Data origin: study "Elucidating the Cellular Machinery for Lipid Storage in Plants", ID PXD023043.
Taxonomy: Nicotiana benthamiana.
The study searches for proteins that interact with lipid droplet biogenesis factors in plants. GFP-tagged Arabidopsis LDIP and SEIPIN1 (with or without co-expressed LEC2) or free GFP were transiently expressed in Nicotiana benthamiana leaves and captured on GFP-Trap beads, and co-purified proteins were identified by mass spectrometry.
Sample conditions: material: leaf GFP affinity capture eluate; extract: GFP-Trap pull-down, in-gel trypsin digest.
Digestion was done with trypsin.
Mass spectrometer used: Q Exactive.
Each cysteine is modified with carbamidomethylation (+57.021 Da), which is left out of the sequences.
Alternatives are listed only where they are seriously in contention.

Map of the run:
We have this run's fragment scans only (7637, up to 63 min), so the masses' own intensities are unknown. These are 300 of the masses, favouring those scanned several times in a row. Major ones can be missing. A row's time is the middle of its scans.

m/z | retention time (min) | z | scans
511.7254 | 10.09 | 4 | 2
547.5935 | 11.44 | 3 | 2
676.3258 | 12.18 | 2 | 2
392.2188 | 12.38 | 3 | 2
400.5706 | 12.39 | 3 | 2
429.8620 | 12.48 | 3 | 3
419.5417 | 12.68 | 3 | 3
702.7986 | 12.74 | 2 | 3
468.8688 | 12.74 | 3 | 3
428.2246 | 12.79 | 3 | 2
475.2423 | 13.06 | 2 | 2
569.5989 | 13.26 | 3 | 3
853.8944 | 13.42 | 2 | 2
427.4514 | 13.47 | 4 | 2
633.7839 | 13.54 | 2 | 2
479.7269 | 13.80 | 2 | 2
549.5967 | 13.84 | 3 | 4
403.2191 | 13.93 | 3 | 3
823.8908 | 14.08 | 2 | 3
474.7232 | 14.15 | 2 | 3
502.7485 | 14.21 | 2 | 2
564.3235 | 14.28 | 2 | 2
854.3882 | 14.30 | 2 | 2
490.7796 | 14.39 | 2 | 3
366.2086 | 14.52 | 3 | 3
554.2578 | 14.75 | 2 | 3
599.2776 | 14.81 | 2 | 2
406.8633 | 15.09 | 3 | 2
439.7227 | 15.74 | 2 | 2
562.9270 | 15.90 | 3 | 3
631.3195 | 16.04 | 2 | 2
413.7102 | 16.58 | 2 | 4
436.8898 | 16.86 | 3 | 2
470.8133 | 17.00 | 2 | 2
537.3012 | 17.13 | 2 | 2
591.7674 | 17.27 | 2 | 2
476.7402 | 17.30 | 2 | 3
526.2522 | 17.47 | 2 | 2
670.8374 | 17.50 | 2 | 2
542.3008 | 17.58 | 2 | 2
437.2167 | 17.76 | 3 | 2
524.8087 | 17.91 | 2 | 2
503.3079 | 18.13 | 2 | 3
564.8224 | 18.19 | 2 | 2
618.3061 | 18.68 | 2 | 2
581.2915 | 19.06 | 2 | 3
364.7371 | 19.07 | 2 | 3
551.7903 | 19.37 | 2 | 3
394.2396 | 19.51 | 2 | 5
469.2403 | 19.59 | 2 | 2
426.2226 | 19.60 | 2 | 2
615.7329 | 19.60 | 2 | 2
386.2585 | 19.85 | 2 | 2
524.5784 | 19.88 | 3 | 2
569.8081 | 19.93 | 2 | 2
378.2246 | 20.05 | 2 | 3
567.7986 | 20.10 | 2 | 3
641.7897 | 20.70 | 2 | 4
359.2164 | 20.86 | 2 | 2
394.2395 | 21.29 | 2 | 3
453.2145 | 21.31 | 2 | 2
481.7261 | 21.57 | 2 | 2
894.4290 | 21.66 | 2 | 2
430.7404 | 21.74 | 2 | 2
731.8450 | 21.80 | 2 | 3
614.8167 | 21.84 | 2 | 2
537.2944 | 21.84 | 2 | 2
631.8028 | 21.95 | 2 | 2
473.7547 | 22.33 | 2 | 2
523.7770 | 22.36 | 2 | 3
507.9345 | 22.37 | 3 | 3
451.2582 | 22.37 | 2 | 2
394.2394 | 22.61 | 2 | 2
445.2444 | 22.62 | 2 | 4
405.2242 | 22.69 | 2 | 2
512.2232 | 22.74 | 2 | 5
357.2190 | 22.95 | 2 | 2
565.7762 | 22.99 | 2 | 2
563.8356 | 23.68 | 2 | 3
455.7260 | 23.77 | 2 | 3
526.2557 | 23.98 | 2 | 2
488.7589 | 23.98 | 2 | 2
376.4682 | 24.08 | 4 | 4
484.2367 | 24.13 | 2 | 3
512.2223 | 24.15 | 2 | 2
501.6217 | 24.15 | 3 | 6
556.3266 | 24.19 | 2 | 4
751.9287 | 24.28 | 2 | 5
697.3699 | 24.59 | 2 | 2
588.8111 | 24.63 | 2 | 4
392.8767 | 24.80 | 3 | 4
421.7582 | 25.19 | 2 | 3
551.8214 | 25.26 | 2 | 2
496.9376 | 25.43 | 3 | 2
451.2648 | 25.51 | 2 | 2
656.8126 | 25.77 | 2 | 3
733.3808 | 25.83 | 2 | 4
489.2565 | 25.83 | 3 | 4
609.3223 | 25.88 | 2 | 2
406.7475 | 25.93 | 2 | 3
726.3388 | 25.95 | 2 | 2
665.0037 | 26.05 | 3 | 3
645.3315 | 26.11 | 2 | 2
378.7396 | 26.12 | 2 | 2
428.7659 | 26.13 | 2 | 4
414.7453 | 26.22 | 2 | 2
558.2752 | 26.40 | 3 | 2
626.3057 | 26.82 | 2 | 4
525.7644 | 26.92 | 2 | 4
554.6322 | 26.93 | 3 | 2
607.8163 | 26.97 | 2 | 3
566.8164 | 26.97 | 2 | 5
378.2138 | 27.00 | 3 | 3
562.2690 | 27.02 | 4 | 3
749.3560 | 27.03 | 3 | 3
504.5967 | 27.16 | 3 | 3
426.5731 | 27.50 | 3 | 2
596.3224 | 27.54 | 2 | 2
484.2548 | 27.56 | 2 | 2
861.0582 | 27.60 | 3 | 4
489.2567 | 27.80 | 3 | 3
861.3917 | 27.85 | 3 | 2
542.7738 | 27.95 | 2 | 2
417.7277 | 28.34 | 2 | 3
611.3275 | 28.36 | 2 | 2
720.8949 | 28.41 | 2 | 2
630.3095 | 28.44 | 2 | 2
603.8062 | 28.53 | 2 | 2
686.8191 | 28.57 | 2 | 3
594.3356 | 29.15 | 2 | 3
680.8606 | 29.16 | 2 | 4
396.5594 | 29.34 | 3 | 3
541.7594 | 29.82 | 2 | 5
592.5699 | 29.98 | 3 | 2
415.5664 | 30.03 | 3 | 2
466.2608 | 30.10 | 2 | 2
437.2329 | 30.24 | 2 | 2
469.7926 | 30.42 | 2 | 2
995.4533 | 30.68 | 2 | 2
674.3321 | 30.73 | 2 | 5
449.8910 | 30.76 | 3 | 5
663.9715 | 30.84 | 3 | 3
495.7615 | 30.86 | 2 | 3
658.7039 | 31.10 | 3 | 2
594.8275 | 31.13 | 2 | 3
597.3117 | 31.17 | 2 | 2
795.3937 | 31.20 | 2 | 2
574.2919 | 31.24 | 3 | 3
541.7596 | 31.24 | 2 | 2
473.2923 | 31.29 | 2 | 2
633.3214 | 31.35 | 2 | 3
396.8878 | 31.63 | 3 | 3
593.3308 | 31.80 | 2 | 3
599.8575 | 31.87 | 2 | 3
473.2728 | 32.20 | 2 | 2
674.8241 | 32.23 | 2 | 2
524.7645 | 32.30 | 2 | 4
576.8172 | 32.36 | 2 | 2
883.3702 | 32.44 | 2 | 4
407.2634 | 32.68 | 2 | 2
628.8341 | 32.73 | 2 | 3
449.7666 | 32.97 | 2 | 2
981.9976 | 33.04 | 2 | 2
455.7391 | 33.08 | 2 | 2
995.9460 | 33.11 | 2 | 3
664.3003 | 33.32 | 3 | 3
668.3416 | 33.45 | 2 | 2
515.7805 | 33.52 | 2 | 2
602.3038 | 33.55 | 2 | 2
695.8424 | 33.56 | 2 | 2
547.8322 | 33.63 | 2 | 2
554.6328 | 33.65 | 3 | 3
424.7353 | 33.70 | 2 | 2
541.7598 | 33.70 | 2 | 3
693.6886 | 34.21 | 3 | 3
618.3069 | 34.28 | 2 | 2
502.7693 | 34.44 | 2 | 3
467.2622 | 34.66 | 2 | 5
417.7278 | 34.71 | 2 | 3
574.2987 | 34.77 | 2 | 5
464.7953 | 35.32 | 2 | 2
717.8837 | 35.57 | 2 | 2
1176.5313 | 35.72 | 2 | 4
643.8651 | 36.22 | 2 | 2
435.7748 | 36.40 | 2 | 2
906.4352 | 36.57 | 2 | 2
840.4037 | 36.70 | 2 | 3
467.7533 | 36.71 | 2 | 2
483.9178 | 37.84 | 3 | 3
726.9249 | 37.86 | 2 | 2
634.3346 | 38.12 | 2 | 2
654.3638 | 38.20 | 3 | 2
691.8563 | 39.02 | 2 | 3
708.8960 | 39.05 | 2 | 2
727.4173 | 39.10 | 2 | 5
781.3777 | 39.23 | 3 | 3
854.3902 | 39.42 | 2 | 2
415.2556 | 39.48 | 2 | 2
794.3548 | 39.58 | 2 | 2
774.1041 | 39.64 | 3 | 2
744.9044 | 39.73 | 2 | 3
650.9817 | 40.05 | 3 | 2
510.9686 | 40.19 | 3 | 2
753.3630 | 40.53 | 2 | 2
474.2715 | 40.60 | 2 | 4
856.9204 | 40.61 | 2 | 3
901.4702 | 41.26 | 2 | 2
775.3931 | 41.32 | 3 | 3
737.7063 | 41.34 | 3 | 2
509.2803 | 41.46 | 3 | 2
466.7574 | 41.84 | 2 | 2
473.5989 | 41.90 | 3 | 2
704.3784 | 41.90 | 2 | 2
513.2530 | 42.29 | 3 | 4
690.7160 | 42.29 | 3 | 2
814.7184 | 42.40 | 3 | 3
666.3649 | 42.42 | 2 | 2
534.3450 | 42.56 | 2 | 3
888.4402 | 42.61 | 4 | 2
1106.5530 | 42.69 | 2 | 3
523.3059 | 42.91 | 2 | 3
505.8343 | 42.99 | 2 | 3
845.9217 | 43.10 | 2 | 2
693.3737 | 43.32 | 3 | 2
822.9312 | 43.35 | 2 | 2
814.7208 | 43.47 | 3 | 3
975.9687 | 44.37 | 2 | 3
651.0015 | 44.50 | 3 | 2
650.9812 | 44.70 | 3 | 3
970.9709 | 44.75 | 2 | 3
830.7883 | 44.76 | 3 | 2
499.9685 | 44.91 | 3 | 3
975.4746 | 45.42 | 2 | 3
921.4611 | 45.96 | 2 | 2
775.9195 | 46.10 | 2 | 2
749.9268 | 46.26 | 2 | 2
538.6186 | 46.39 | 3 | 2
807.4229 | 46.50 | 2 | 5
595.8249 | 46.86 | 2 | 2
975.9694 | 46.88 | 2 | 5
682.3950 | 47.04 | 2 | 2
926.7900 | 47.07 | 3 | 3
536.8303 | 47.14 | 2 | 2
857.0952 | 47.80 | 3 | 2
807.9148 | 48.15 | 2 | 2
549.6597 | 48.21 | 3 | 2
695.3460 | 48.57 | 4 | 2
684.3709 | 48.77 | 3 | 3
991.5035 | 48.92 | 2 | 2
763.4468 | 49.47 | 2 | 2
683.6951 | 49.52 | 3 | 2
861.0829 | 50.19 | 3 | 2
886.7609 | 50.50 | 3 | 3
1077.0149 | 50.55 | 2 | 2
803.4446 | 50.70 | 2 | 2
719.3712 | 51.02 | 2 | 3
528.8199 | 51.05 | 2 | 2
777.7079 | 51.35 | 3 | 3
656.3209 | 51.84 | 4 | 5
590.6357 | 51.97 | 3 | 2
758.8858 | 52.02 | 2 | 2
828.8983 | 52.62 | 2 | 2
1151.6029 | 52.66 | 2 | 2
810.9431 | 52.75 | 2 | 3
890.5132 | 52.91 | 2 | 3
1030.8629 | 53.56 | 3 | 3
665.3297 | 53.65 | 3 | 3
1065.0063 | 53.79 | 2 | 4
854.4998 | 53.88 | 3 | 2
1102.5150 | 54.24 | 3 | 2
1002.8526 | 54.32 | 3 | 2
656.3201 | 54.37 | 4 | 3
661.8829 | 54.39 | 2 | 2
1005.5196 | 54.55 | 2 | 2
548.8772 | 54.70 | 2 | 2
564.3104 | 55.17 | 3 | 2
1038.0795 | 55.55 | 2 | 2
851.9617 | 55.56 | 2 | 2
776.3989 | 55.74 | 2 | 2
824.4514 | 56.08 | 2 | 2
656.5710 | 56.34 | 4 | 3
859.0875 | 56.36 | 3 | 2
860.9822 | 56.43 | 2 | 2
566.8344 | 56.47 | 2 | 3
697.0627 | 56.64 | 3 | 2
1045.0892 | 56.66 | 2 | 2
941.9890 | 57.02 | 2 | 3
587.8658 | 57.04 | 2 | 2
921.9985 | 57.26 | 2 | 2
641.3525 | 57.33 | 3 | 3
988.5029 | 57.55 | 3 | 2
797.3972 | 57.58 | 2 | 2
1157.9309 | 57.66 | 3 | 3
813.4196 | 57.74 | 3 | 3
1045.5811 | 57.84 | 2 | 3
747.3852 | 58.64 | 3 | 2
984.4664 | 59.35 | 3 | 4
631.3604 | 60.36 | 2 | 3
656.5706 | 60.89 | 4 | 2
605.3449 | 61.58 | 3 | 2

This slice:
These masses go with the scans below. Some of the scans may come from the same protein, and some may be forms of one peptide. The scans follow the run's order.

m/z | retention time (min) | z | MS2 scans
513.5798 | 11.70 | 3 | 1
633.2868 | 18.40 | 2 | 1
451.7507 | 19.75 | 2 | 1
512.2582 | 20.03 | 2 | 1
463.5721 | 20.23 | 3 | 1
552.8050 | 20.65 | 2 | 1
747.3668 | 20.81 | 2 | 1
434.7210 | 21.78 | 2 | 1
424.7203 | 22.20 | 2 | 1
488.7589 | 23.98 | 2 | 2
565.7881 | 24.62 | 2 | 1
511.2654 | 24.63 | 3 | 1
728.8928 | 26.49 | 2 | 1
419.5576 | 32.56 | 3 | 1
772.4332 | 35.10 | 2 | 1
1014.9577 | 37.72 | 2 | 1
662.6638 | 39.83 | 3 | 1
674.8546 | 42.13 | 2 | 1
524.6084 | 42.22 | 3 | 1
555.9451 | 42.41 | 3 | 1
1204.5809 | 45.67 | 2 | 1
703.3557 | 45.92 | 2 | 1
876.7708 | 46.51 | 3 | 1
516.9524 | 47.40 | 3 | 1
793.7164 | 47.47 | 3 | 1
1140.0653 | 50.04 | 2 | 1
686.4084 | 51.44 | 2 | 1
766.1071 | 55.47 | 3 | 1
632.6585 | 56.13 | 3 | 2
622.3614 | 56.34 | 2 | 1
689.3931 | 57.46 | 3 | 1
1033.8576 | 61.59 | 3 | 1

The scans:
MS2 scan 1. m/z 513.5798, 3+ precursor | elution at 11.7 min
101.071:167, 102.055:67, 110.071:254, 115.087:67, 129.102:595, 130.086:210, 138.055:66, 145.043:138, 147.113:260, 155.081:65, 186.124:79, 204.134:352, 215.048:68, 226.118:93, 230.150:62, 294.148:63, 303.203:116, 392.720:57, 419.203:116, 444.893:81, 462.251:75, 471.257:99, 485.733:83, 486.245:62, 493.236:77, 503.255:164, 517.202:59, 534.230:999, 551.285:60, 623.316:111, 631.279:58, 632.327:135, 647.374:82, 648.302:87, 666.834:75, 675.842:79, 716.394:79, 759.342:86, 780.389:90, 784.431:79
Peak assignments: 101.071 immonium Q | 102.055 immonium E | 129.102 y1-H2O | 130.086 y1-NH3 | 147.113 y1 | 230.150 y2-CH4SO | 294.148 y2 | 419.203 b3 | 471.257 y8-CH4SO++ | 503.255 y8++ | 517.202 b4-NH3 | 534.230 b4 | 551.285 y4 | 631.279 b5 | 716.394 y6-CH4SO | 759.342 b6 | 780.389 y6
Proposed peptide: RFDDPQTQKEM(ox)K - very strong, 99%

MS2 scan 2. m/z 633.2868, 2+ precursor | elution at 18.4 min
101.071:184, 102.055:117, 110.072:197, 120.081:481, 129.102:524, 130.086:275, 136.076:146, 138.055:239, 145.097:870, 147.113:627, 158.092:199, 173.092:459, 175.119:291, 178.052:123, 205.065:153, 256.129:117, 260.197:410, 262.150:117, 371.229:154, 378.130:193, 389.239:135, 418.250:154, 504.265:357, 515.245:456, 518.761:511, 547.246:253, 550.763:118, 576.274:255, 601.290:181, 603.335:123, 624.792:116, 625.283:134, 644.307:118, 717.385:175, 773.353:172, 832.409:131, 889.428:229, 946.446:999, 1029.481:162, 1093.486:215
Peak assignments: 102.055 immonium E | 129.102 y1-H2O | 130.086 y1-NH3 | 145.097 a2 | 147.113 y1 | 173.092 b2 | 205.065 int M(ox)G | 256.129 b3-CH4SO | 260.197 y2 | 371.229 y3-H2O | 389.239 y3 | 504.265 y4 | 515.245 y10-CH4SO++ | 547.246 y10++ | 601.290 precursor-CH4SO++ | 603.335 y5 | 832.409 y7 | 889.428 y8 | 946.446 y9 | 1029.481 y10-CH4SO | 1093.486 y10
Proposed peptide: TAM(ox)GGDNVDEIK - very strong, 99%

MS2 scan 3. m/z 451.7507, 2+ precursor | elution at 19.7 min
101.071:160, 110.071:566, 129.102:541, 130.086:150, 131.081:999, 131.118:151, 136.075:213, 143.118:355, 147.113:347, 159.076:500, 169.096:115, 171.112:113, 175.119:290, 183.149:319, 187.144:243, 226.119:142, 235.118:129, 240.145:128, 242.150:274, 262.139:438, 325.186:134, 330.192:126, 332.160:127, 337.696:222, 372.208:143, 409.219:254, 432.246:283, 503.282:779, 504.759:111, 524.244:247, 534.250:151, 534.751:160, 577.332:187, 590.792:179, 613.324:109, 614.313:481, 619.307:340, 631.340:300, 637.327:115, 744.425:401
Peak assignments: 101.071 immonium Q | 129.102 y1-H2O | 130.086 y1-NH3 | 131.081 a2 | 143.118 int GI-CO | 147.113 y1 | 159.076 b2 | 171.112 int GI | 242.150 int LQ | 262.139 y2 | 432.246 y4 | 503.282 y5 | 613.324 y6-H2O | 614.313 y6-NH3 | 631.340 y6 | 744.425 y7
Proposed peptide: SALQAGIDK - very strong, 99%

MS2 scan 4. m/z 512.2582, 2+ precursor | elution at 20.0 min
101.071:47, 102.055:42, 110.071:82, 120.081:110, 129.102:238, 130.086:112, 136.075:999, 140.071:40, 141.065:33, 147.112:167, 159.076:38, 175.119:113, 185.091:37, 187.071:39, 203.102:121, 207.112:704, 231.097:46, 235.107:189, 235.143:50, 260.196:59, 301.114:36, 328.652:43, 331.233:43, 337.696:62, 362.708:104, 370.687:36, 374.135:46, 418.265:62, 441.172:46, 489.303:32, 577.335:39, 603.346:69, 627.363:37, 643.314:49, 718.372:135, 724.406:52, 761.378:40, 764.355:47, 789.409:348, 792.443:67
Peak assignments: 129.102 y1-H2O | 130.086 y1-NH3 | 136.075 immonium Y | 141.065 int AS-H2O | 147.112 y1 | 159.076 int AS | 187.071 int AD | 207.112 a2 | 235.107 b2 | 260.196 y2 | 301.114 int ADN | 331.233 y3 | 418.265 y4 | 489.303 y5 | 603.346 y6 | 718.372 y7 | 789.409 y8
Proposed peptide: AYADNASALK - very strong, 99%

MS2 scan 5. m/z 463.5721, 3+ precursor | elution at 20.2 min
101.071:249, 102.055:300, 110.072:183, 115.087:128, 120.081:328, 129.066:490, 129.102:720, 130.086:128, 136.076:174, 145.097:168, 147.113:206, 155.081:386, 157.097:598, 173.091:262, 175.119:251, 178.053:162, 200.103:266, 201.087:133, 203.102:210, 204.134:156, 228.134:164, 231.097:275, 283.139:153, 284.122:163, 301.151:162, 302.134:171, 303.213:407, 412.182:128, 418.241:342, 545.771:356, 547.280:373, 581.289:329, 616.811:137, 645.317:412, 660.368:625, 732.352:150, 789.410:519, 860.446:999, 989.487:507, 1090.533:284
Peak assignments: 101.071 int GA-CO | 102.055 immonium E | 129.066 int GA | 129.102 a2 | 130.086 y1-NH3 | 145.097 int AT-CO | 147.113 y1 | 155.081 int AT-H2O | 157.097 b2 | 173.091 int AT | 200.103 int GAA | 201.087 int EA | 203.102 int TE-CO | 228.134 b3 | 231.097 int TE | 284.122 int ATE-H2O | 301.151 int GAAT | 302.134 int ATE | 303.213 y2 | 418.241 y3 | 545.771 y9++ | 547.280 y4 | 581.289 y10++ | 616.811 y11++ | 645.317 y12++ | 660.368 y5 | 789.410 y6 | 860.446 y7 | 989.487 y8 | 1090.533 y9
Proposed peptide: VGAATEAELEDRK - very strong, 99%

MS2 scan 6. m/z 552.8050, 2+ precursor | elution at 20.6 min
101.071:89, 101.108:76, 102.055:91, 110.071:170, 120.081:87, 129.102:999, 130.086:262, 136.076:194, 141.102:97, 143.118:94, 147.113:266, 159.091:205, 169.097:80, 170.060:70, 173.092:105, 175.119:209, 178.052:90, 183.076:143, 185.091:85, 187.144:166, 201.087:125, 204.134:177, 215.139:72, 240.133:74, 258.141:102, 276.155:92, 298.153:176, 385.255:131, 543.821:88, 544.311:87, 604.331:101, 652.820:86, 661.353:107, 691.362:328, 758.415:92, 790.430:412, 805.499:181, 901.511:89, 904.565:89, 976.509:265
Peak assignments: 101.108 a1 | 102.055 immonium E | 129.102 y1-H2O | 130.086 y1-NH3 | 147.113 y1 | 159.091 immonium W | 258.141 y2-H2O | 276.155 y2 | 298.153 b2-NH3 | 604.331 y6 | 691.362 y7 | 790.430 y8 | 976.509 y9
Proposed peptide: KWVSGTGIEK - very strong, 99%

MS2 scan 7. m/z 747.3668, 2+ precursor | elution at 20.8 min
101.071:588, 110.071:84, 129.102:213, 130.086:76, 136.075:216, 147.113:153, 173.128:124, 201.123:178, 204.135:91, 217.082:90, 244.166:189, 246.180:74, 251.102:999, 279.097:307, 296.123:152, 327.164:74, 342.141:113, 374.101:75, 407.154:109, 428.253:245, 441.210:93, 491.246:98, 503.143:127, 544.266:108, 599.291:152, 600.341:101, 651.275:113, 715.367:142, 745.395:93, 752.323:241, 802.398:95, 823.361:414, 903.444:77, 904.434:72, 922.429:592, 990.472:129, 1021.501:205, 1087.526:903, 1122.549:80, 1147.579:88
Peak assignments: 129.102 y1-H2O | 130.086 y1-NH3 | 147.113 y1 | 173.128 a2 | 201.123 b2 | 491.246 y5 | 651.275 y6 | 752.323 y7 | 823.361 y8 | 922.429 y9 | 1021.501 y10 | 1122.549 y11
Proposed peptide: LSGNTVVATCGGTEK - very strong, 99%

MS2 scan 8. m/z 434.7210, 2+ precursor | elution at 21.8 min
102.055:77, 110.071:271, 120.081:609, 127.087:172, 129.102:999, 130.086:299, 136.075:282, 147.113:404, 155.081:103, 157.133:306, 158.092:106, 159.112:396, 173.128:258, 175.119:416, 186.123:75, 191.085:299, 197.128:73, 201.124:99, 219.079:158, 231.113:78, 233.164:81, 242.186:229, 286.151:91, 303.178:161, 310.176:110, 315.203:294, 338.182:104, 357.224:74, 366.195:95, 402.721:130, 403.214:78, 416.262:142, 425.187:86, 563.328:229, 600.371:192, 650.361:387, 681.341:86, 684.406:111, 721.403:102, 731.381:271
Peak assignments: 120.081 immonium F | 155.081 b2-CH4SO | 158.092 y1-NH3 | 175.119 y1 | 191.085 a2 | 219.079 b2 | 286.151 y2-NH3 | 303.178 y2 | 402.721 precursor-CH4SO++ | 416.262 y3 | 563.328 y4 | 650.361 y5 | 721.403 y6
Proposed peptide: M(ox)ASFIQR - very strong, 99%

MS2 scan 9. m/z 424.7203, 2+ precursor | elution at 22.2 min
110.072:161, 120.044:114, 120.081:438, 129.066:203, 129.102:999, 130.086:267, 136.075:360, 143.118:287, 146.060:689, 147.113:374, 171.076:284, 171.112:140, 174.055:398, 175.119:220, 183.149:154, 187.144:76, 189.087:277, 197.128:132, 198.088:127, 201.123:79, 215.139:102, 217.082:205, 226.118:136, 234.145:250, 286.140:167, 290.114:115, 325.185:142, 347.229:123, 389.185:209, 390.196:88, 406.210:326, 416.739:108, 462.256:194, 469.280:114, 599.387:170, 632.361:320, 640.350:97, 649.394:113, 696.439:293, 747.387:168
Peak assignments: 129.102 y1-H2O | 130.086 y1-NH3 | 147.113 y1 | 189.087 a2 | 217.082 b2 | 234.145 y2 | 286.140 int DGI | 347.229 y3 | 462.256 y4 | 632.361 y6 | 747.387 y7
Proposed peptide: TDGIDLSK - very strong, 99%

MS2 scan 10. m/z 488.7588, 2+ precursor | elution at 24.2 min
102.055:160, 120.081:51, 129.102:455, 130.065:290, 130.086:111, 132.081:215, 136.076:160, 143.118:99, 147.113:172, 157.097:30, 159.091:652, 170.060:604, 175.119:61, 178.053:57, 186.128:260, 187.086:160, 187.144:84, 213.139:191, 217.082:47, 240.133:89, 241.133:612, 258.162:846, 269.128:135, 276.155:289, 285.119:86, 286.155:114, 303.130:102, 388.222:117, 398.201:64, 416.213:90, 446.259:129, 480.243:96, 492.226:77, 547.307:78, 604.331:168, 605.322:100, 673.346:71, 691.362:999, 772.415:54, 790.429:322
Against scan 6, the neutral mass is about 128.09 Da lighter. Recurring here: that scan's y1, y2, y6, y7 and y8.
Peak assignments: 102.055 immonium E | 129.102 y1-H2O | 130.086 y1-NH3 | 147.113 y1 | 159.091 immonium W | 258.162 a2 | 276.155 y2 | 286.155 b2 | 303.130 int SGTG | 446.259 y4 | 480.243 precursor-NH3++ | 547.307 y5 | 604.331 y6 | 673.346 y7-H2O | 691.362 y7 | 772.415 y8-H2O | 790.429 y8
Proposed peptide: WVSGTGIEK - very strong, 99%

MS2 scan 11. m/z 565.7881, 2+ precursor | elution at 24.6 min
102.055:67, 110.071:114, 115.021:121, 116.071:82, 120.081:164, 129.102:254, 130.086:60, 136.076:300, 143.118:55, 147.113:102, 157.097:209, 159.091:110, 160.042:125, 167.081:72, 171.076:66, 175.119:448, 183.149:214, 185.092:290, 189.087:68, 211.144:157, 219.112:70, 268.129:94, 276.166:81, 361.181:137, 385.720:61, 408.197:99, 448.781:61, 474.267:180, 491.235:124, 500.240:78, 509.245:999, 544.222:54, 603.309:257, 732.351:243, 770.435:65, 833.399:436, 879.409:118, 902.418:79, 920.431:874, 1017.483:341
Peak assignments: 102.055 immonium E | 157.097 int PS-CO | 167.081 int PS-H2O | 171.076 int ST-H2O | 175.119 y1 | 183.149 a2 | 185.092 int PS | 189.087 int ST | 211.144 b2 | 361.181 y3 | 408.197 y7-H2O++ | 474.267 y4 | 500.240 y9-H2O++ | 509.245 y9++ | 544.222 int PSTEE | 603.309 y5 | 732.351 y6 | 833.399 y7 | 902.418 y8-H2O | 920.431 y8 | 1017.483 y9
Proposed peptide: IPSTEEIADR - very strong, 99%

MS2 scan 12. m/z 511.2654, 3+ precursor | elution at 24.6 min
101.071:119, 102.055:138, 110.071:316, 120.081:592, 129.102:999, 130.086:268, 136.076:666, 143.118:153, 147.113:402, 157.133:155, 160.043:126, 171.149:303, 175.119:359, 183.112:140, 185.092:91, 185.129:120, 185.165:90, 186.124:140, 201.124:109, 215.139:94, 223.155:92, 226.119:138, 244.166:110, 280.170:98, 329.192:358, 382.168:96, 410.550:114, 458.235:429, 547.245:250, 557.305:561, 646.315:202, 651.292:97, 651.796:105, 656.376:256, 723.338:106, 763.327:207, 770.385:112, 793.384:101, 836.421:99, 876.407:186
Peak assignments: 102.055 immonium E | 175.119 y1 | 329.192 y3 | 382.168 b7++ | 458.235 y4 | 557.305 y5 | 656.376 y6 | 763.327 b7 | 876.407 b8
Proposed peptide: LKM(ox)DGSDIVVEGPR - strong, 90%

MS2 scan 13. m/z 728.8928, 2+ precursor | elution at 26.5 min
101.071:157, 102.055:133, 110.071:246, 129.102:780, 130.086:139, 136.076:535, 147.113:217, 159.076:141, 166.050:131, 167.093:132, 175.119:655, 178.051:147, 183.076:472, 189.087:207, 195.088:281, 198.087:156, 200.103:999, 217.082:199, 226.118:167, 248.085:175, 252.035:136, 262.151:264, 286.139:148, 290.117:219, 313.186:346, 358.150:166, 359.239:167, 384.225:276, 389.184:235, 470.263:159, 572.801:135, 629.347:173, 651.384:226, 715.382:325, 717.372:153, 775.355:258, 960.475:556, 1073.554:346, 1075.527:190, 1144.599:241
Peak assignments: 101.071 immonium Q | 102.055 immonium E | 175.119 y1 | 183.076 b2-NH3 | 200.103 b2 | 313.186 b3 | 359.239 y3 | 384.225 b4 | 572.801 y11++ | 629.347 y12++ | 775.355 y7 | 960.475 y9 | 1073.554 y10 | 1144.599 y11
Proposed peptide: AQLALGKGDEDLAR - very strong, 99%

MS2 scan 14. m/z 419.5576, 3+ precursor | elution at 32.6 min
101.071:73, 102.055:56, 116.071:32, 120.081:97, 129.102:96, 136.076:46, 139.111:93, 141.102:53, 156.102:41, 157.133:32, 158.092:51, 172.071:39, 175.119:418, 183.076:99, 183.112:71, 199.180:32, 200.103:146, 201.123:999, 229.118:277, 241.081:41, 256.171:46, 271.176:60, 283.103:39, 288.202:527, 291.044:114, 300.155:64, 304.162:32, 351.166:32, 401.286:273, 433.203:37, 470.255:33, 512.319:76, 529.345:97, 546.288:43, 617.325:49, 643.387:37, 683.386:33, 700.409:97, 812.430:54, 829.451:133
Peak assignments: none made
Proposed peptide: not identified

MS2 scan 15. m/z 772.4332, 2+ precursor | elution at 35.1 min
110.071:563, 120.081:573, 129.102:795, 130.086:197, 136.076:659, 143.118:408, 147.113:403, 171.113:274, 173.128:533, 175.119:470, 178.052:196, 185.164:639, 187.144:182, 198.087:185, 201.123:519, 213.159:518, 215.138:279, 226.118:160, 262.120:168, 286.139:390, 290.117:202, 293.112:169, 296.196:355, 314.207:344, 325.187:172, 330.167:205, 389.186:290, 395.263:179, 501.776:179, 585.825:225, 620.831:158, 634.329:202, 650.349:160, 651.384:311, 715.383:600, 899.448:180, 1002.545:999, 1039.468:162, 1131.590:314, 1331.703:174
Peak assignments: 129.102 y1-H2O | 130.086 y1-NH3 | 147.113 y1 | 185.164 a2 | 201.123 y2-NH3 | 213.159 b2 | 296.196 b3-H2O | 314.207 b3 | 330.167 int TVE | 395.263 b4-H2O | 501.776 y10++ | 1002.545 y10 | 1131.590 y11 | 1331.703 y13
Proposed peptide: IVTVEPSDTVLATAK - strong, 90%

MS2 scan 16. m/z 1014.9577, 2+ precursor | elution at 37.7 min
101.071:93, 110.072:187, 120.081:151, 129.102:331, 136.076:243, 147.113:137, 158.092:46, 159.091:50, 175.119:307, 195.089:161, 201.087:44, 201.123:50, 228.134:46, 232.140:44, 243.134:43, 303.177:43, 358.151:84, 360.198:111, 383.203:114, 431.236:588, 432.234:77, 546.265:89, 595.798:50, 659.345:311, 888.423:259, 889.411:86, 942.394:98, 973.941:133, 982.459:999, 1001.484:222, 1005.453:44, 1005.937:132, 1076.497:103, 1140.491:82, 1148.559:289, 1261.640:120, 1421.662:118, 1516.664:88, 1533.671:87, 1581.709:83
Peak assignments: 120.081 immonium F | 158.092 y1-NH3 | 175.119 y1 | 228.134 int IN | 232.140 y2 | 303.177 y3 | 360.198 y4 | 383.203 b4-CH4SO | 431.236 y5 | 546.265 y6 | 659.345 y7 | 888.423 y9 | 982.459 precursor-CH4SO++ | 1001.484 y10 | 1005.453 precursor-H2O++ | 1005.937 precursor-NH3++ | 1076.497 b9-CH4SO | 1140.491 b9 | 1148.559 y11 | 1261.640 y12 | 1421.662 y13 | 1533.671 b13-CH4SO | 1581.709 y14
Proposed peptide: KGNM(ox)CCLFINDLDAGAGR at M+1 - very strong, 99%

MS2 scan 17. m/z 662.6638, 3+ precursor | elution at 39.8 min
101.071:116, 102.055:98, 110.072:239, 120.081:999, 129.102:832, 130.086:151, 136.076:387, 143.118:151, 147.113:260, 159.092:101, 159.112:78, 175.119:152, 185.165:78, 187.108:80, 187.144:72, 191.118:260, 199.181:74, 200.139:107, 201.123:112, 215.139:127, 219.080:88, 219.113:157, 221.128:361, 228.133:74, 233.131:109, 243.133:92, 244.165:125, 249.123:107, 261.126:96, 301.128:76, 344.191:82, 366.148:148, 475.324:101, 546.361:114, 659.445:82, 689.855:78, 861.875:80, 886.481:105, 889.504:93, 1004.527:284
Peak assignments: 102.055 immonium E | 120.081 immonium F | 129.102 y1-H2O | 130.086 y1-NH3 | 147.113 y1 | 191.118 a2 | 219.113 b2 | 366.148 b3 | 475.324 y4 | 546.361 y5 | 659.445 y6 | 689.855 y13++ | 889.504 y8 | 1004.527 y9
Proposed peptide: FAM(ox)LETSSVDDDLASLKK - very strong, 99%

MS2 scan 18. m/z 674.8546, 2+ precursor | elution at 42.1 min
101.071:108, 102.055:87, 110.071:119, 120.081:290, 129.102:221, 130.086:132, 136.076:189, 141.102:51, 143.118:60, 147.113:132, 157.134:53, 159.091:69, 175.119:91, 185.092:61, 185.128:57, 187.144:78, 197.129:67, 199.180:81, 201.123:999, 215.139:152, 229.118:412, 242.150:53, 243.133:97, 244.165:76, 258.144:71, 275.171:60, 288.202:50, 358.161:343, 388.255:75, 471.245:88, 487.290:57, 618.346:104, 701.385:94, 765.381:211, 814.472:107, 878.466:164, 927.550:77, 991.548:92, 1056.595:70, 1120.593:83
Peak assignments: 101.071 immonium Q | 102.055 immonium E | 129.102 y1-H2O | 130.086 y1-NH3 | 147.113 y1 | 201.123 a2 | 215.139 int IE-CO | 229.118 b2 | 242.150 int LQ | 243.133 int IE | 258.144 y2-NH3 | 275.171 y2 | 358.161 b3 | 388.255 y3 | 471.245 b4 | 618.346 y5 | 701.385 y6-CH4SO | 765.381 y6 | 814.472 y7-CH4SO | 878.466 y7 | 927.550 y8-CH4SO | 991.548 y8 | 1056.595 y9-CH4SO | 1120.593 y9
Proposed peptide: DIELIM(ox)TELQK - very strong, 99%

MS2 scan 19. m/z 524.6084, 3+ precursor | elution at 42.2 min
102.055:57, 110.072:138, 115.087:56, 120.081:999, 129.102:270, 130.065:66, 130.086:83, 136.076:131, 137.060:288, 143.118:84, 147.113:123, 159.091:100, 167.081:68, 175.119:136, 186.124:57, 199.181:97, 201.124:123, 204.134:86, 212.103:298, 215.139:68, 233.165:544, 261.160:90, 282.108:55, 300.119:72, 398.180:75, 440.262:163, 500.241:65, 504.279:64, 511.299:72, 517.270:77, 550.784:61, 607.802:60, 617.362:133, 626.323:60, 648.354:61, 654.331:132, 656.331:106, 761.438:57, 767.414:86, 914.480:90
Peak assignments: 110.072 immonium H | 120.081 immonium F | 129.102 y1-H2O | 130.086 y1-NH3 | 147.113 y1 | 159.091 immonium W | 186.124 y2-H2O | 204.134 y2 | 212.103 int PN | 233.165 a2 | 261.160 b2 | 398.180 int PNW | 500.241 y5-NH3 | 517.270 y5 | 550.784 y9++ | 607.802 y10++ | 654.331 y6 | 656.331 y11++ | 767.414 y7 | 914.480 y8
Proposed peptide: FIPNWFLHQNAGK - very strong, 99%

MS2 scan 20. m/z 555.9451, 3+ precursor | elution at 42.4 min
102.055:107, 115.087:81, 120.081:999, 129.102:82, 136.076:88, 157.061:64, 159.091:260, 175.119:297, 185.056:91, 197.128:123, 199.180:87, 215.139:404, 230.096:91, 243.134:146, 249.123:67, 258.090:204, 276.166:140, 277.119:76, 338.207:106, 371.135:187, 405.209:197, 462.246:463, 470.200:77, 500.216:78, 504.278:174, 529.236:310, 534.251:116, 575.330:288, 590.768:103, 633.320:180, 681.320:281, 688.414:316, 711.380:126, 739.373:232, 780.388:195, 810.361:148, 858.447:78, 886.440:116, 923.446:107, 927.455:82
Peak assignments: 102.055 immonium E | 120.081 immonium F | 175.119 y1 | 405.209 y3 | 504.278 y4 | 529.236 b5 | 633.320 y5 | 711.380 a7 | 739.373 b7 | 780.388 y6 | 858.447 a8 | 886.440 b8 | 927.455 y7
Proposed peptide: REDAGPLFFEVTER - very strong, 99%

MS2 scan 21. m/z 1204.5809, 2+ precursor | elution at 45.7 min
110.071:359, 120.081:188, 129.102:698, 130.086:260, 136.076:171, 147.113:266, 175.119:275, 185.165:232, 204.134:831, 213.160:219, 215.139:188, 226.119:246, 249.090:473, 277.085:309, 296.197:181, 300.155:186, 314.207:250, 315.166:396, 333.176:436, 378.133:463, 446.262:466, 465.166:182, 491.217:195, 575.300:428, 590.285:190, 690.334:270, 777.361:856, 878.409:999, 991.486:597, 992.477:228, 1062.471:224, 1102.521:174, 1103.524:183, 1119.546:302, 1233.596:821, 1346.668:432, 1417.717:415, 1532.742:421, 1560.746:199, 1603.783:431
Peak assignments: 129.102 y1-H2O | 130.086 y1-NH3 | 147.113 y1 | 185.165 a2 | 204.134 y2 | 213.160 b2 | 215.139 int LT | 249.090 int TM(ox) | 277.085 int M(ox)E | 296.197 b3-H2O | 300.155 int DAL | 314.207 b3 | 315.166 y3-H2O | 333.176 y3 | 378.133 int TM(ox)E | 446.262 y4 | 465.166 int TM(ox)ES | 491.217 int LTM(ox)E | 575.300 y5 | 590.285 b5 | 690.334 y6 | 777.361 y7 | 878.409 y8 | 991.486 y9 | 1062.471 b10 | 1102.521 y10-NH3 | 1103.524 y10-NH3 isotope | 1119.546 y10 | 1233.596 y11 | 1346.668 y12 | 1417.717 y13 | 1532.742 y14 | 1603.783 y15
Proposed peptide: VLTM(ox)ESQADALNQLTSDELEGK - very strong, 99%

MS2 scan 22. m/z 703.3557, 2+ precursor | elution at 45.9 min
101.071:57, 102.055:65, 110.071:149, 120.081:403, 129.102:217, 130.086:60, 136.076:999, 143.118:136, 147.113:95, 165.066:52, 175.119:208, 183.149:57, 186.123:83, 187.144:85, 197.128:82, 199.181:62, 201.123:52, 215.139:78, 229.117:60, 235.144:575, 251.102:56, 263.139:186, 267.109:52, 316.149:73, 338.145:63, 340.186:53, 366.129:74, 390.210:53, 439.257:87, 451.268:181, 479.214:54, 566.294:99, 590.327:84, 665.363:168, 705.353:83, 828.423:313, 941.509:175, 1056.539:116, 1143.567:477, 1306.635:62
Peak assignments: 136.076 immonium Y | 175.119 y1 | 201.123 int DL-CO | 229.117 int DL | 235.144 a2 | 251.102 int YS | 263.139 b2 | 316.149 int SDL | 366.129 int YSD | 451.268 y3 | 479.214 int YSDL | 566.294 y4 | 665.363 y5 | 828.423 y6 | 941.509 y7 | 1056.539 y8 | 1143.567 y9 | 1306.635 y10
Proposed peptide: VYSDLYVDYLR - very strong, 99%

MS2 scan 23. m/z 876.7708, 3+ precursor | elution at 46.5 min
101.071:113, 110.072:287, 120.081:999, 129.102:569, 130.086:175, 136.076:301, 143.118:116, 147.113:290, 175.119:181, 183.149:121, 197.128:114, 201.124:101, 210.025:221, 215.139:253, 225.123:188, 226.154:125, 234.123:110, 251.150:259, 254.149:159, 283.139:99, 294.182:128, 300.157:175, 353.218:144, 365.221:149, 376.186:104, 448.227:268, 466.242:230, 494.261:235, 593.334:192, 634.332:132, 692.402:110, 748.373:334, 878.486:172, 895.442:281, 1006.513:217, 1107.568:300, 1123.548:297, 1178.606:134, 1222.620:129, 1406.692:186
Peak assignments: 101.071 immonium Q | 110.072 immonium H | 120.081 immonium F | 129.102 y1-H2O | 130.086 y1-NH3 | 147.113 y1 | 251.150 b2 | 283.139 int PAN | 294.182 y2 | 300.157 int VEA | 365.221 y3 | 376.186 int FLD | 448.227 b9++ | 466.242 b5 | 494.261 y4 | 593.334 y5 | 634.332 b7 | 692.402 y6 | 748.373 b8 | 895.442 b9 | 1006.513 y9 | 1107.568 y10 | 1123.548 b11 | 1178.606 y11 | 1222.620 b12 | 1406.692 y14
Proposed peptide: LHGGTPANFLDVGGNATEGQVVEAFK - very strong, 99%

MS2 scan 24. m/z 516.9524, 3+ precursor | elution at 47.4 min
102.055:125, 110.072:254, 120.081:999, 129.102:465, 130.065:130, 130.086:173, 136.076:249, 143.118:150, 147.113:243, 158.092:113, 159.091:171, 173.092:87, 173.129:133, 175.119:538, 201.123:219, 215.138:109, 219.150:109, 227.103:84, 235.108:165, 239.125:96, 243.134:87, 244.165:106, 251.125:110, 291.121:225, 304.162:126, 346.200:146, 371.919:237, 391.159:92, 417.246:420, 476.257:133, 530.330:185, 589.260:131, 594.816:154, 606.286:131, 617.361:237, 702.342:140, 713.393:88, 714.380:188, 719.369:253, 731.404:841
Peak assignments: 102.055 immonium E | 120.081 immonium F | 158.092 y1-NH3 | 173.129 int SL-CO | 175.119 y1 | 201.123 int SL | 215.138 int IE-CO | 243.134 int IE | 304.162 y2 | 391.159 int FEN | 417.246 y3 | 530.330 y4 | 589.260 b5-NH3 | 606.286 b5 | 617.361 y5 | 702.342 b6-NH3 | 713.393 y6-H2O | 714.380 y6-NH3 | 719.369 b6 | 731.404 y6
Proposed peptide: SKFENLVNSLIER - strong, 95%

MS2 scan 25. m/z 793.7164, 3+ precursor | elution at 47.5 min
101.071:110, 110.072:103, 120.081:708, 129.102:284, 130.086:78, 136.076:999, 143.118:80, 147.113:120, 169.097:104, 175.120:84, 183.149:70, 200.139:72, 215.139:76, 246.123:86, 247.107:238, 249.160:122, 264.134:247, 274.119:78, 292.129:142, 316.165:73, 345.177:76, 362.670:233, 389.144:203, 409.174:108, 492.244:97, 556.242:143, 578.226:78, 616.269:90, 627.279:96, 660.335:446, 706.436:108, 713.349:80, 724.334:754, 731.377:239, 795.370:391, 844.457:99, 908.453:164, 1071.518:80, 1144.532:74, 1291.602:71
Peak assignments: 101.071 a1 | 120.081 immonium F | 129.102 y1-H2O | 130.086 y1-NH3 | 136.076 immonium Y | 147.113 y1 | 169.097 int AP | 264.134 a2 | 274.119 b2-H2O | 292.129 b2 | 316.165 int PAF | 345.177 y3-CH4SO | 362.670 y6++ | 389.144 b3-NH3 | 409.174 y3 | 492.244 y4-CH4SO | 556.242 y4 | 578.226 int PAFM(ox)D | 616.269 b5-H2O | 627.279 y5 | 660.335 y6-CH4SO | 724.334 y6 | 731.377 y7-CH4SO | 795.370 y7 | 844.457 y8-CH4SO | 908.453 y8 | 1071.518 y9 | 1144.532 b10-NH3 | 1291.602 b11-NH3
Proposed peptide: QYNLDNKLDGFYIAPAFM(ox)DK - strong, 90%

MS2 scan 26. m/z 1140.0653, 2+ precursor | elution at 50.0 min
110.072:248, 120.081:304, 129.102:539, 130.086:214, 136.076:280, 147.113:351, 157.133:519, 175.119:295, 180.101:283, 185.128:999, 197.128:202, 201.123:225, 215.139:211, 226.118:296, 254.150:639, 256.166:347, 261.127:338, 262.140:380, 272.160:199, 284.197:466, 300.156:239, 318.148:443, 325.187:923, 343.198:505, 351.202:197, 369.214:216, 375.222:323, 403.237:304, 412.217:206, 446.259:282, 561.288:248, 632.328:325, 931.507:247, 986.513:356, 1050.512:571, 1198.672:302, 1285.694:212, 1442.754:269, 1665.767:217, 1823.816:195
Peak assignments: 129.102 y1-H2O | 130.086 y1-NH3 | 147.113 y1 | 157.133 a2 | 185.128 b2 | 201.123 int SI | 254.150 int IAS-H2O | 256.166 b3 | 261.127 int M(ox)I | 262.140 y2 | 272.160 int IAS | 300.156 int IAD | 325.187 b4-H2O | 343.198 b4 | 375.222 y3 | 446.259 y4 | 561.288 y5 | 632.328 y6 | 986.513 y10-CH4SO | 1050.512 y10 | 1665.767 y16
Proposed peptide: AIASISAGNDESIGTM(ox)IADAIDK - strong, 90%

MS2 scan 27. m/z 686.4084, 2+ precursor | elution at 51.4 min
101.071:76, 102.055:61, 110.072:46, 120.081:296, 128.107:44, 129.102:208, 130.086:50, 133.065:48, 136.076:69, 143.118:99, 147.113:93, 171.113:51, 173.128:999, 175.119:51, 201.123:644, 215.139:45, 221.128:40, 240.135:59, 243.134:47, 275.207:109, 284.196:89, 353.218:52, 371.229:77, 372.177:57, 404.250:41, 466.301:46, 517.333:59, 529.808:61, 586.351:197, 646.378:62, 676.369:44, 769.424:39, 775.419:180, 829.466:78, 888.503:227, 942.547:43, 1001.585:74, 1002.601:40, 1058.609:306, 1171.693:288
Peak assignments: 102.055 immonium E | 129.102 y1-H2O | 130.086 y1-NH3 | 143.118 int LG-CO | 147.113 y1 | 171.113 int LG | 173.128 a2 | 201.123 b2 | 215.139 int IE-CO | 243.134 int IE | 275.207 y2 | 284.196 int LGL | 353.218 b4-H2O | 371.229 b4 | 372.177 int IEE | 404.250 y3 | 466.301 b5-H2O | 517.333 y4 | 529.808 y9++ | 586.351 y10++ | 646.378 y5 | 775.419 y6 | 888.503 y7 | 1001.585 y8 | 1058.609 y9 | 1171.693 y10
Proposed peptide: TVLGLIEELEKK - very strong, 99%

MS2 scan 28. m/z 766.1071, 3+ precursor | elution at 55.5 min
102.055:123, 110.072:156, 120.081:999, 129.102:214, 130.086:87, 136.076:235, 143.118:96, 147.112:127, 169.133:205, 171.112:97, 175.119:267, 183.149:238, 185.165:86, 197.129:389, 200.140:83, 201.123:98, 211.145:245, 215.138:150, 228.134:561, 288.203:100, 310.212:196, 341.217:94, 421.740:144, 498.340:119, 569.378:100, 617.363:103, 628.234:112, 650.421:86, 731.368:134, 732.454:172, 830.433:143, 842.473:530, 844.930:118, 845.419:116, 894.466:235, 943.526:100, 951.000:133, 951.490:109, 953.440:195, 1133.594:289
Peak assignments: 102.055 immonium E | 120.081 immonium F | 143.118 int IG-CO | 169.133 int PV-CO | 171.112 int IG | 175.119 y1 | 183.149 int LP-CO | 197.129 int PV | 200.140 a2 | 201.123 int TV | 211.145 int LP | 215.138 int TI | 228.134 b2 | 288.203 y2 | 310.212 int LPV | 341.217 b3 | 421.740 y7++ | 617.363 y5 | 650.421 b6 | 842.473 y7 | 1133.594 y10
Proposed peptide: LNLPVLPTTTIGSFPQTVELR - strong, 90%

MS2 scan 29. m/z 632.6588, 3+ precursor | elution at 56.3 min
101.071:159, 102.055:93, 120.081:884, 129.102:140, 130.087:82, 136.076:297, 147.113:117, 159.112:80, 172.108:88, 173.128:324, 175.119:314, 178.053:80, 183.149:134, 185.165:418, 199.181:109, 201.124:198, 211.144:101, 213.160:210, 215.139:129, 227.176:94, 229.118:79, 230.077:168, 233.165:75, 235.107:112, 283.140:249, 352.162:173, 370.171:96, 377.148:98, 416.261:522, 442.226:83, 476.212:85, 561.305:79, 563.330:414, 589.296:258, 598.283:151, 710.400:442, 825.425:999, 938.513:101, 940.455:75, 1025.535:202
Peak assignments: 101.071 immonium Q | 120.081 immonium F | 173.128 int SI-CO | 175.119 y1 | 185.165 a2 | 201.124 int SI | 213.160 b2 | 229.118 int ID | 230.077 int DN | 283.140 int PGQ | 370.171 int PGQS | 377.148 int DNF | 416.261 y4 | 442.226 b4 | 476.212 int VDNF | 561.305 a5 | 563.330 y5 | 589.296 b5 | 598.283 int PGQSID | 710.400 y6 | 825.425 y7 | 938.513 y8 | 940.455 b9-H2O | 1025.535 y9
Proposed peptide: IVDNFPGQSIDFFGALR - very strong, 99%

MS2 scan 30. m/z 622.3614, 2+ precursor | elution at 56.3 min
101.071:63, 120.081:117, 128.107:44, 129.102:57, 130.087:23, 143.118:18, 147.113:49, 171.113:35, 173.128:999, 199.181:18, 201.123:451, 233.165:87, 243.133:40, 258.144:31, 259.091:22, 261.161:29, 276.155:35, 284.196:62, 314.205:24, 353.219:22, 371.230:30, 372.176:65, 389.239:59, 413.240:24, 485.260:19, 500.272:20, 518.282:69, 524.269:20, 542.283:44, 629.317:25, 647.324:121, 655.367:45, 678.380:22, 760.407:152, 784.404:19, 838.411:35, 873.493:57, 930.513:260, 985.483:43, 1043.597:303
Against scan 27, the neutral mass is about 128.09 Da lighter. Shared peaks include that scan's b2, b4 and y1. Moved by the same mass: that scan's y3 to 276.155 (y2 here), y4 to 389.239 (y3 here), y5 to 518.282 (y4 here), y6 to 647.324 (y5 here), y7 to 760.407 (y6 here).
Peak assignments: 129.102 y1-H2O | 130.087 y1-NH3 | 143.118 int LG-CO | 147.113 y1 | 171.113 int LG | 173.128 a2 | 201.123 b2 | 243.133 int IE | 258.144 y2-H2O | 259.091 int EE | 276.155 y2 | 284.196 int LGL | 314.205 b3 | 353.219 b4-H2O | 371.230 b4 | 372.176 int IEE | 389.239 y3 | 413.240 int GLIE | 485.260 int LIEE | 500.272 y4-H2O | 518.282 y4 | 629.317 y5-H2O | 647.324 y5 | 760.407 y6 | 873.493 y7 | 930.513 y8 | 1043.597 y9
Proposed peptide: TVLGLIEELEK - very strong, 99%

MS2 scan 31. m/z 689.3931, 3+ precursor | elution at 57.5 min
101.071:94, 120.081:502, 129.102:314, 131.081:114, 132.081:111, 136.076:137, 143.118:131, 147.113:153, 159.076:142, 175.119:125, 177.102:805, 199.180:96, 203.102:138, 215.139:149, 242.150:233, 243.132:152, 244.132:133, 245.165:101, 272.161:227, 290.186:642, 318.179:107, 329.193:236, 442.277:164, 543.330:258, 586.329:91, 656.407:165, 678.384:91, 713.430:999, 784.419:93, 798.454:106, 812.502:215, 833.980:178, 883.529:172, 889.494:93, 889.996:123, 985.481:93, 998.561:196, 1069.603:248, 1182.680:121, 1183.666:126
Peak assignments: 101.071 immonium Q | 131.081 a2 | 159.076 b2 | 175.119 y1 | 215.139 int LT | 242.150 int LQ | 244.132 int DK | 272.161 b3 | 329.193 y3 | 442.277 y4 | 543.330 y5 | 656.407 y6 | 713.430 y7 | 798.454 y16++ | 812.502 y8 | 833.980 y17++ | 883.529 y9 | 889.494 b19-NH3++ | 889.996 b19-NH3++ isotope | 998.561 y10 | 1069.603 y11 | 1182.680 y12
Proposed peptide: SALQAGIDKLADAVGLTLGPR - very strong, 99%

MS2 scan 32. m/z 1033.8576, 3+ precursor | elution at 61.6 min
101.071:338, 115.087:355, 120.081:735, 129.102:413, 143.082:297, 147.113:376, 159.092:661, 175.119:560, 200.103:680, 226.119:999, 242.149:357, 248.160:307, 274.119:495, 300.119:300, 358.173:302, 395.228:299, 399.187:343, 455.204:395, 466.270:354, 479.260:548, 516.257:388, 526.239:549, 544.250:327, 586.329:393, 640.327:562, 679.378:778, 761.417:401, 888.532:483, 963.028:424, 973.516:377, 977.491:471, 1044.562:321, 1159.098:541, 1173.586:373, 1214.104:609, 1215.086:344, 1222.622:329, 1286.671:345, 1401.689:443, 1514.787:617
Peak assignments: 101.071 immonium Q | 115.087 a2 | 120.081 immonium F | 129.102 y1-H2O | 143.082 b2 | 147.113 y1 | 159.092 immonium W | 200.103 b3 | 248.160 y2 | 358.173 b5 | 395.228 y3 | 466.270 y4 | 516.257 a6 | 526.239 b6-H2O | 544.250 b6 | 973.516 y8 | 1044.562 y9 | 1514.787 y27++
Proposed peptide: AAGASWIQFDEPTLVLDLQAHQLEAFTK - strong, 90%

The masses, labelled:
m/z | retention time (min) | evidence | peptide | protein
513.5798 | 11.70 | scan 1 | RFDDPQTQKEM(ox)K | Heat shock 70 kDa protein, mitochondrial-like (A0A1U7VNH8)
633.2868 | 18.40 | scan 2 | TAM(ox)GGDNVDEIK | Heat shock 70 kDa protein, mitochondrial-like (A0A1U7VNH8)
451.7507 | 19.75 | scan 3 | SALQAGIDK | RuBisCO large subunit-binding protein subunit alpha (A0A1S4D7A4)
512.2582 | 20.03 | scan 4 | AYADNASALK | Membrane-associated protein VIPP1, chloroplastic isoform X1 (A0A1U7XVP6)
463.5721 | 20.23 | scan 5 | VGAATEAELEDRK | RuBisCO large subunit-binding protein subunit alpha (A0A1S4D7A4)
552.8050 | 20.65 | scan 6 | KWVSGTGIEK | Ribulose bisphosphate carboxylase/oxygenase activase 1, chloroplastic (Q40460)
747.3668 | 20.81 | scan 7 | LSGNTVVATCGGTEK | Probable quinone oxidoreductase isoform X1 (A0A1U7WD16)
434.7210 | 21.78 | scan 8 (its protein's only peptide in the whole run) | M(ox)ASFIQR | 2-hydroxyisoflavanone dehydratase-like (A0A1U7WNT7) (rests on one peptide)
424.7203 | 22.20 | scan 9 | TDGIDLSK | Heat shock 70 kDa protein, mitochondrial-like (A0A1U7VNH8)
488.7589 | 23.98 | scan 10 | WVSGTGIEK | Ribulose bisphosphate carboxylase/oxygenase activase 1, chloroplastic (Q40460)
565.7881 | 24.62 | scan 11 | IPSTEEIADR | 5-methyltetrahydropteroyltriglutamate--homocysteine S-methyltransferase (A0A1U7YNZ6)
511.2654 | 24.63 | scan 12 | LKM(ox)DGSDIVVEGPR | PGR5-like protein 1A, chloroplastic (A0A1U7WFU0)
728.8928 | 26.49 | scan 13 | AQLALGKGDEDLAR | Membrane-associated protein VIPP1, chloroplastic isoform X1 (A0A1U7XVP6)
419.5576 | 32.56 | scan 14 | no label | -
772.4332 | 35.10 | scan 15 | IVTVEPSDTVLATAK | a variant or close relative of CBS domain-containing protein CBSCBSPB5-like (A0A1U7VX48)
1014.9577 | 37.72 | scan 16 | KGNM(ox)CCLFINDLDAGAGR at M+1 | Ribulose bisphosphate carboxylase/oxygenase activase 1, chloroplastic (Q40460)
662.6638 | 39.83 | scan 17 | FAM(ox)LETSSVDDDLASLKK | Membrane-associated protein VIPP1, chloroplastic isoform X1 (A0A1U7XVP6)
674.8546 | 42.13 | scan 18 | DIELIM(ox)TELQK | ATP synthase subunit gamma (A0A1U7VDR5)
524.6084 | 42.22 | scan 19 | FIPNWFLHQNAGK | Protein TIC 55, chloroplastic (A0A1U7VWH9)
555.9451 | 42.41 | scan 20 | REDAGPLFFEVTER | Protein TIC 55, chloroplastic (A0A1U7VWH9)
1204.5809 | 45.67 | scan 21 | VLTM(ox)ESQADALNQLTSDELEGK | Membrane-associated protein VIPP1, chloroplastic isoform X1 (A0A1U7XVP6)
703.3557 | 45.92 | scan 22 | VYSDLYVDYLR | PGR5-like protein 1A, chloroplastic (A0A1U7WFU0)
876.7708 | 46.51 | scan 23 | LHGGTPANFLDVGGNATEGQVVEAFK | Succinate--CoA ligase [ADP-forming] subunit beta, mitochondrial (A0A1U7XVX2)
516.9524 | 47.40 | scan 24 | SKFENLVNSLIER | Heat shock 70 kDa protein, mitochondrial-like (A0A1U7VNH8)
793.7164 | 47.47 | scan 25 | QYNLDNKLDGFYIAPAFM(ox)DK | Ribulose bisphosphate carboxylase/oxygenase activase 1, chloroplastic (Q40460)
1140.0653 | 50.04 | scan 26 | AIASISAGNDESIGTM(ox)IADAIDK | RuBisCO large subunit-binding protein subunit alpha (A0A1S4D7A4)
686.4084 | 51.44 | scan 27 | TVLGLIEELEKK | RuBisCO large subunit-binding protein subunit alpha (A0A1S4D7A4)
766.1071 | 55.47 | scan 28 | LNLPVLPTTTIGSFPQTVELR | 5-methyltetrahydropteroyltriglutamate--homocysteine S-methyltransferase (A0A1U7YNZ6)
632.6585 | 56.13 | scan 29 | IVDNFPGQSIDFFGALR | Ribulose bisphosphate carboxylase/oxygenase activase 1, chloroplastic (Q40460)
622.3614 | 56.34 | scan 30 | TVLGLIEELEK | RuBisCO large subunit-binding protein subunit alpha (A0A1S4D7A4)
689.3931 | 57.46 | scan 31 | SALQAGIDKLADAVGLTLGPR | RuBisCO large subunit-binding protein subunit alpha (A0A1S4D7A4)
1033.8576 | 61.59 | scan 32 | AAGASWIQFDEPTLVLDLQAHQLEAFTK | a variant or close relative of 5-methyltetrahydropteroyltriglutamate--homocysteine S-methyltransferase (A0A1U7YNZ6)

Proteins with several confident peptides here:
- Scans 1, 2, 9 and 24: 4 peptides of Heat shock 70 kDa protein, mitochondrial-like (LOC104220313, A0A1U7VNH8, Nicotiana sylvestris). These scans cover residues 131-142, 296-303, 352-364 and 623-634 of its 681 residues.
- Scans 3, 5, 26, 27, 30 and 31: 6 peptides of RuBisCO large subunit-binding protein subunit alpha (LOC107826800, A0A1S4D7A4, Nicotiana tabacum). These scans cover residues 62-82, 170-181, 193-215 and 428-440 of its 589 residues.
- Scans 4, 13, 17 and 21: 4 peptides of Membrane-associated protein VIPP1, chloroplastic isoform X1 (LOC104238385, A0A1U7XVP6, Nicotiana sylvestris). These scans cover residues 145-158, 166-175 and 245-284 of its 330 residues.
- Scans 6, 10, 16, 25 and 29: 5 peptides of Ribulose bisphosphate carboxylase/oxygenase activase 1, chloroplastic (Q40460, Nicotiana tabacum). These scans cover residues 125-144, 223-240, 337-353 and 363-372 of its 442 residues.
- Scans 11, 28 and 32: 3 peptides of 5-methyltetrahydropteroyltriglutamate--homocysteine S-methyltransferase (LOC104249971, A0A1U7YNZ6, Nicotiana sylvestris) or of its close relatives.
- Scans 12 and 22: 2 peptides of PGR5-like protein 1A, chloroplastic (LOC104225944, A0A1U7WFU0, Nicotiana sylvestris). These scans cover residues 173-186 and 194-204 of its 328 residues.
- Scans 19 and 20: 2 peptides of Protein TIC 55, chloroplastic (LOC104221378, A0A1U7VWH9, Nicotiana sylvestris). These scans cover residues 270-283 and 364-376 of its 557 residues.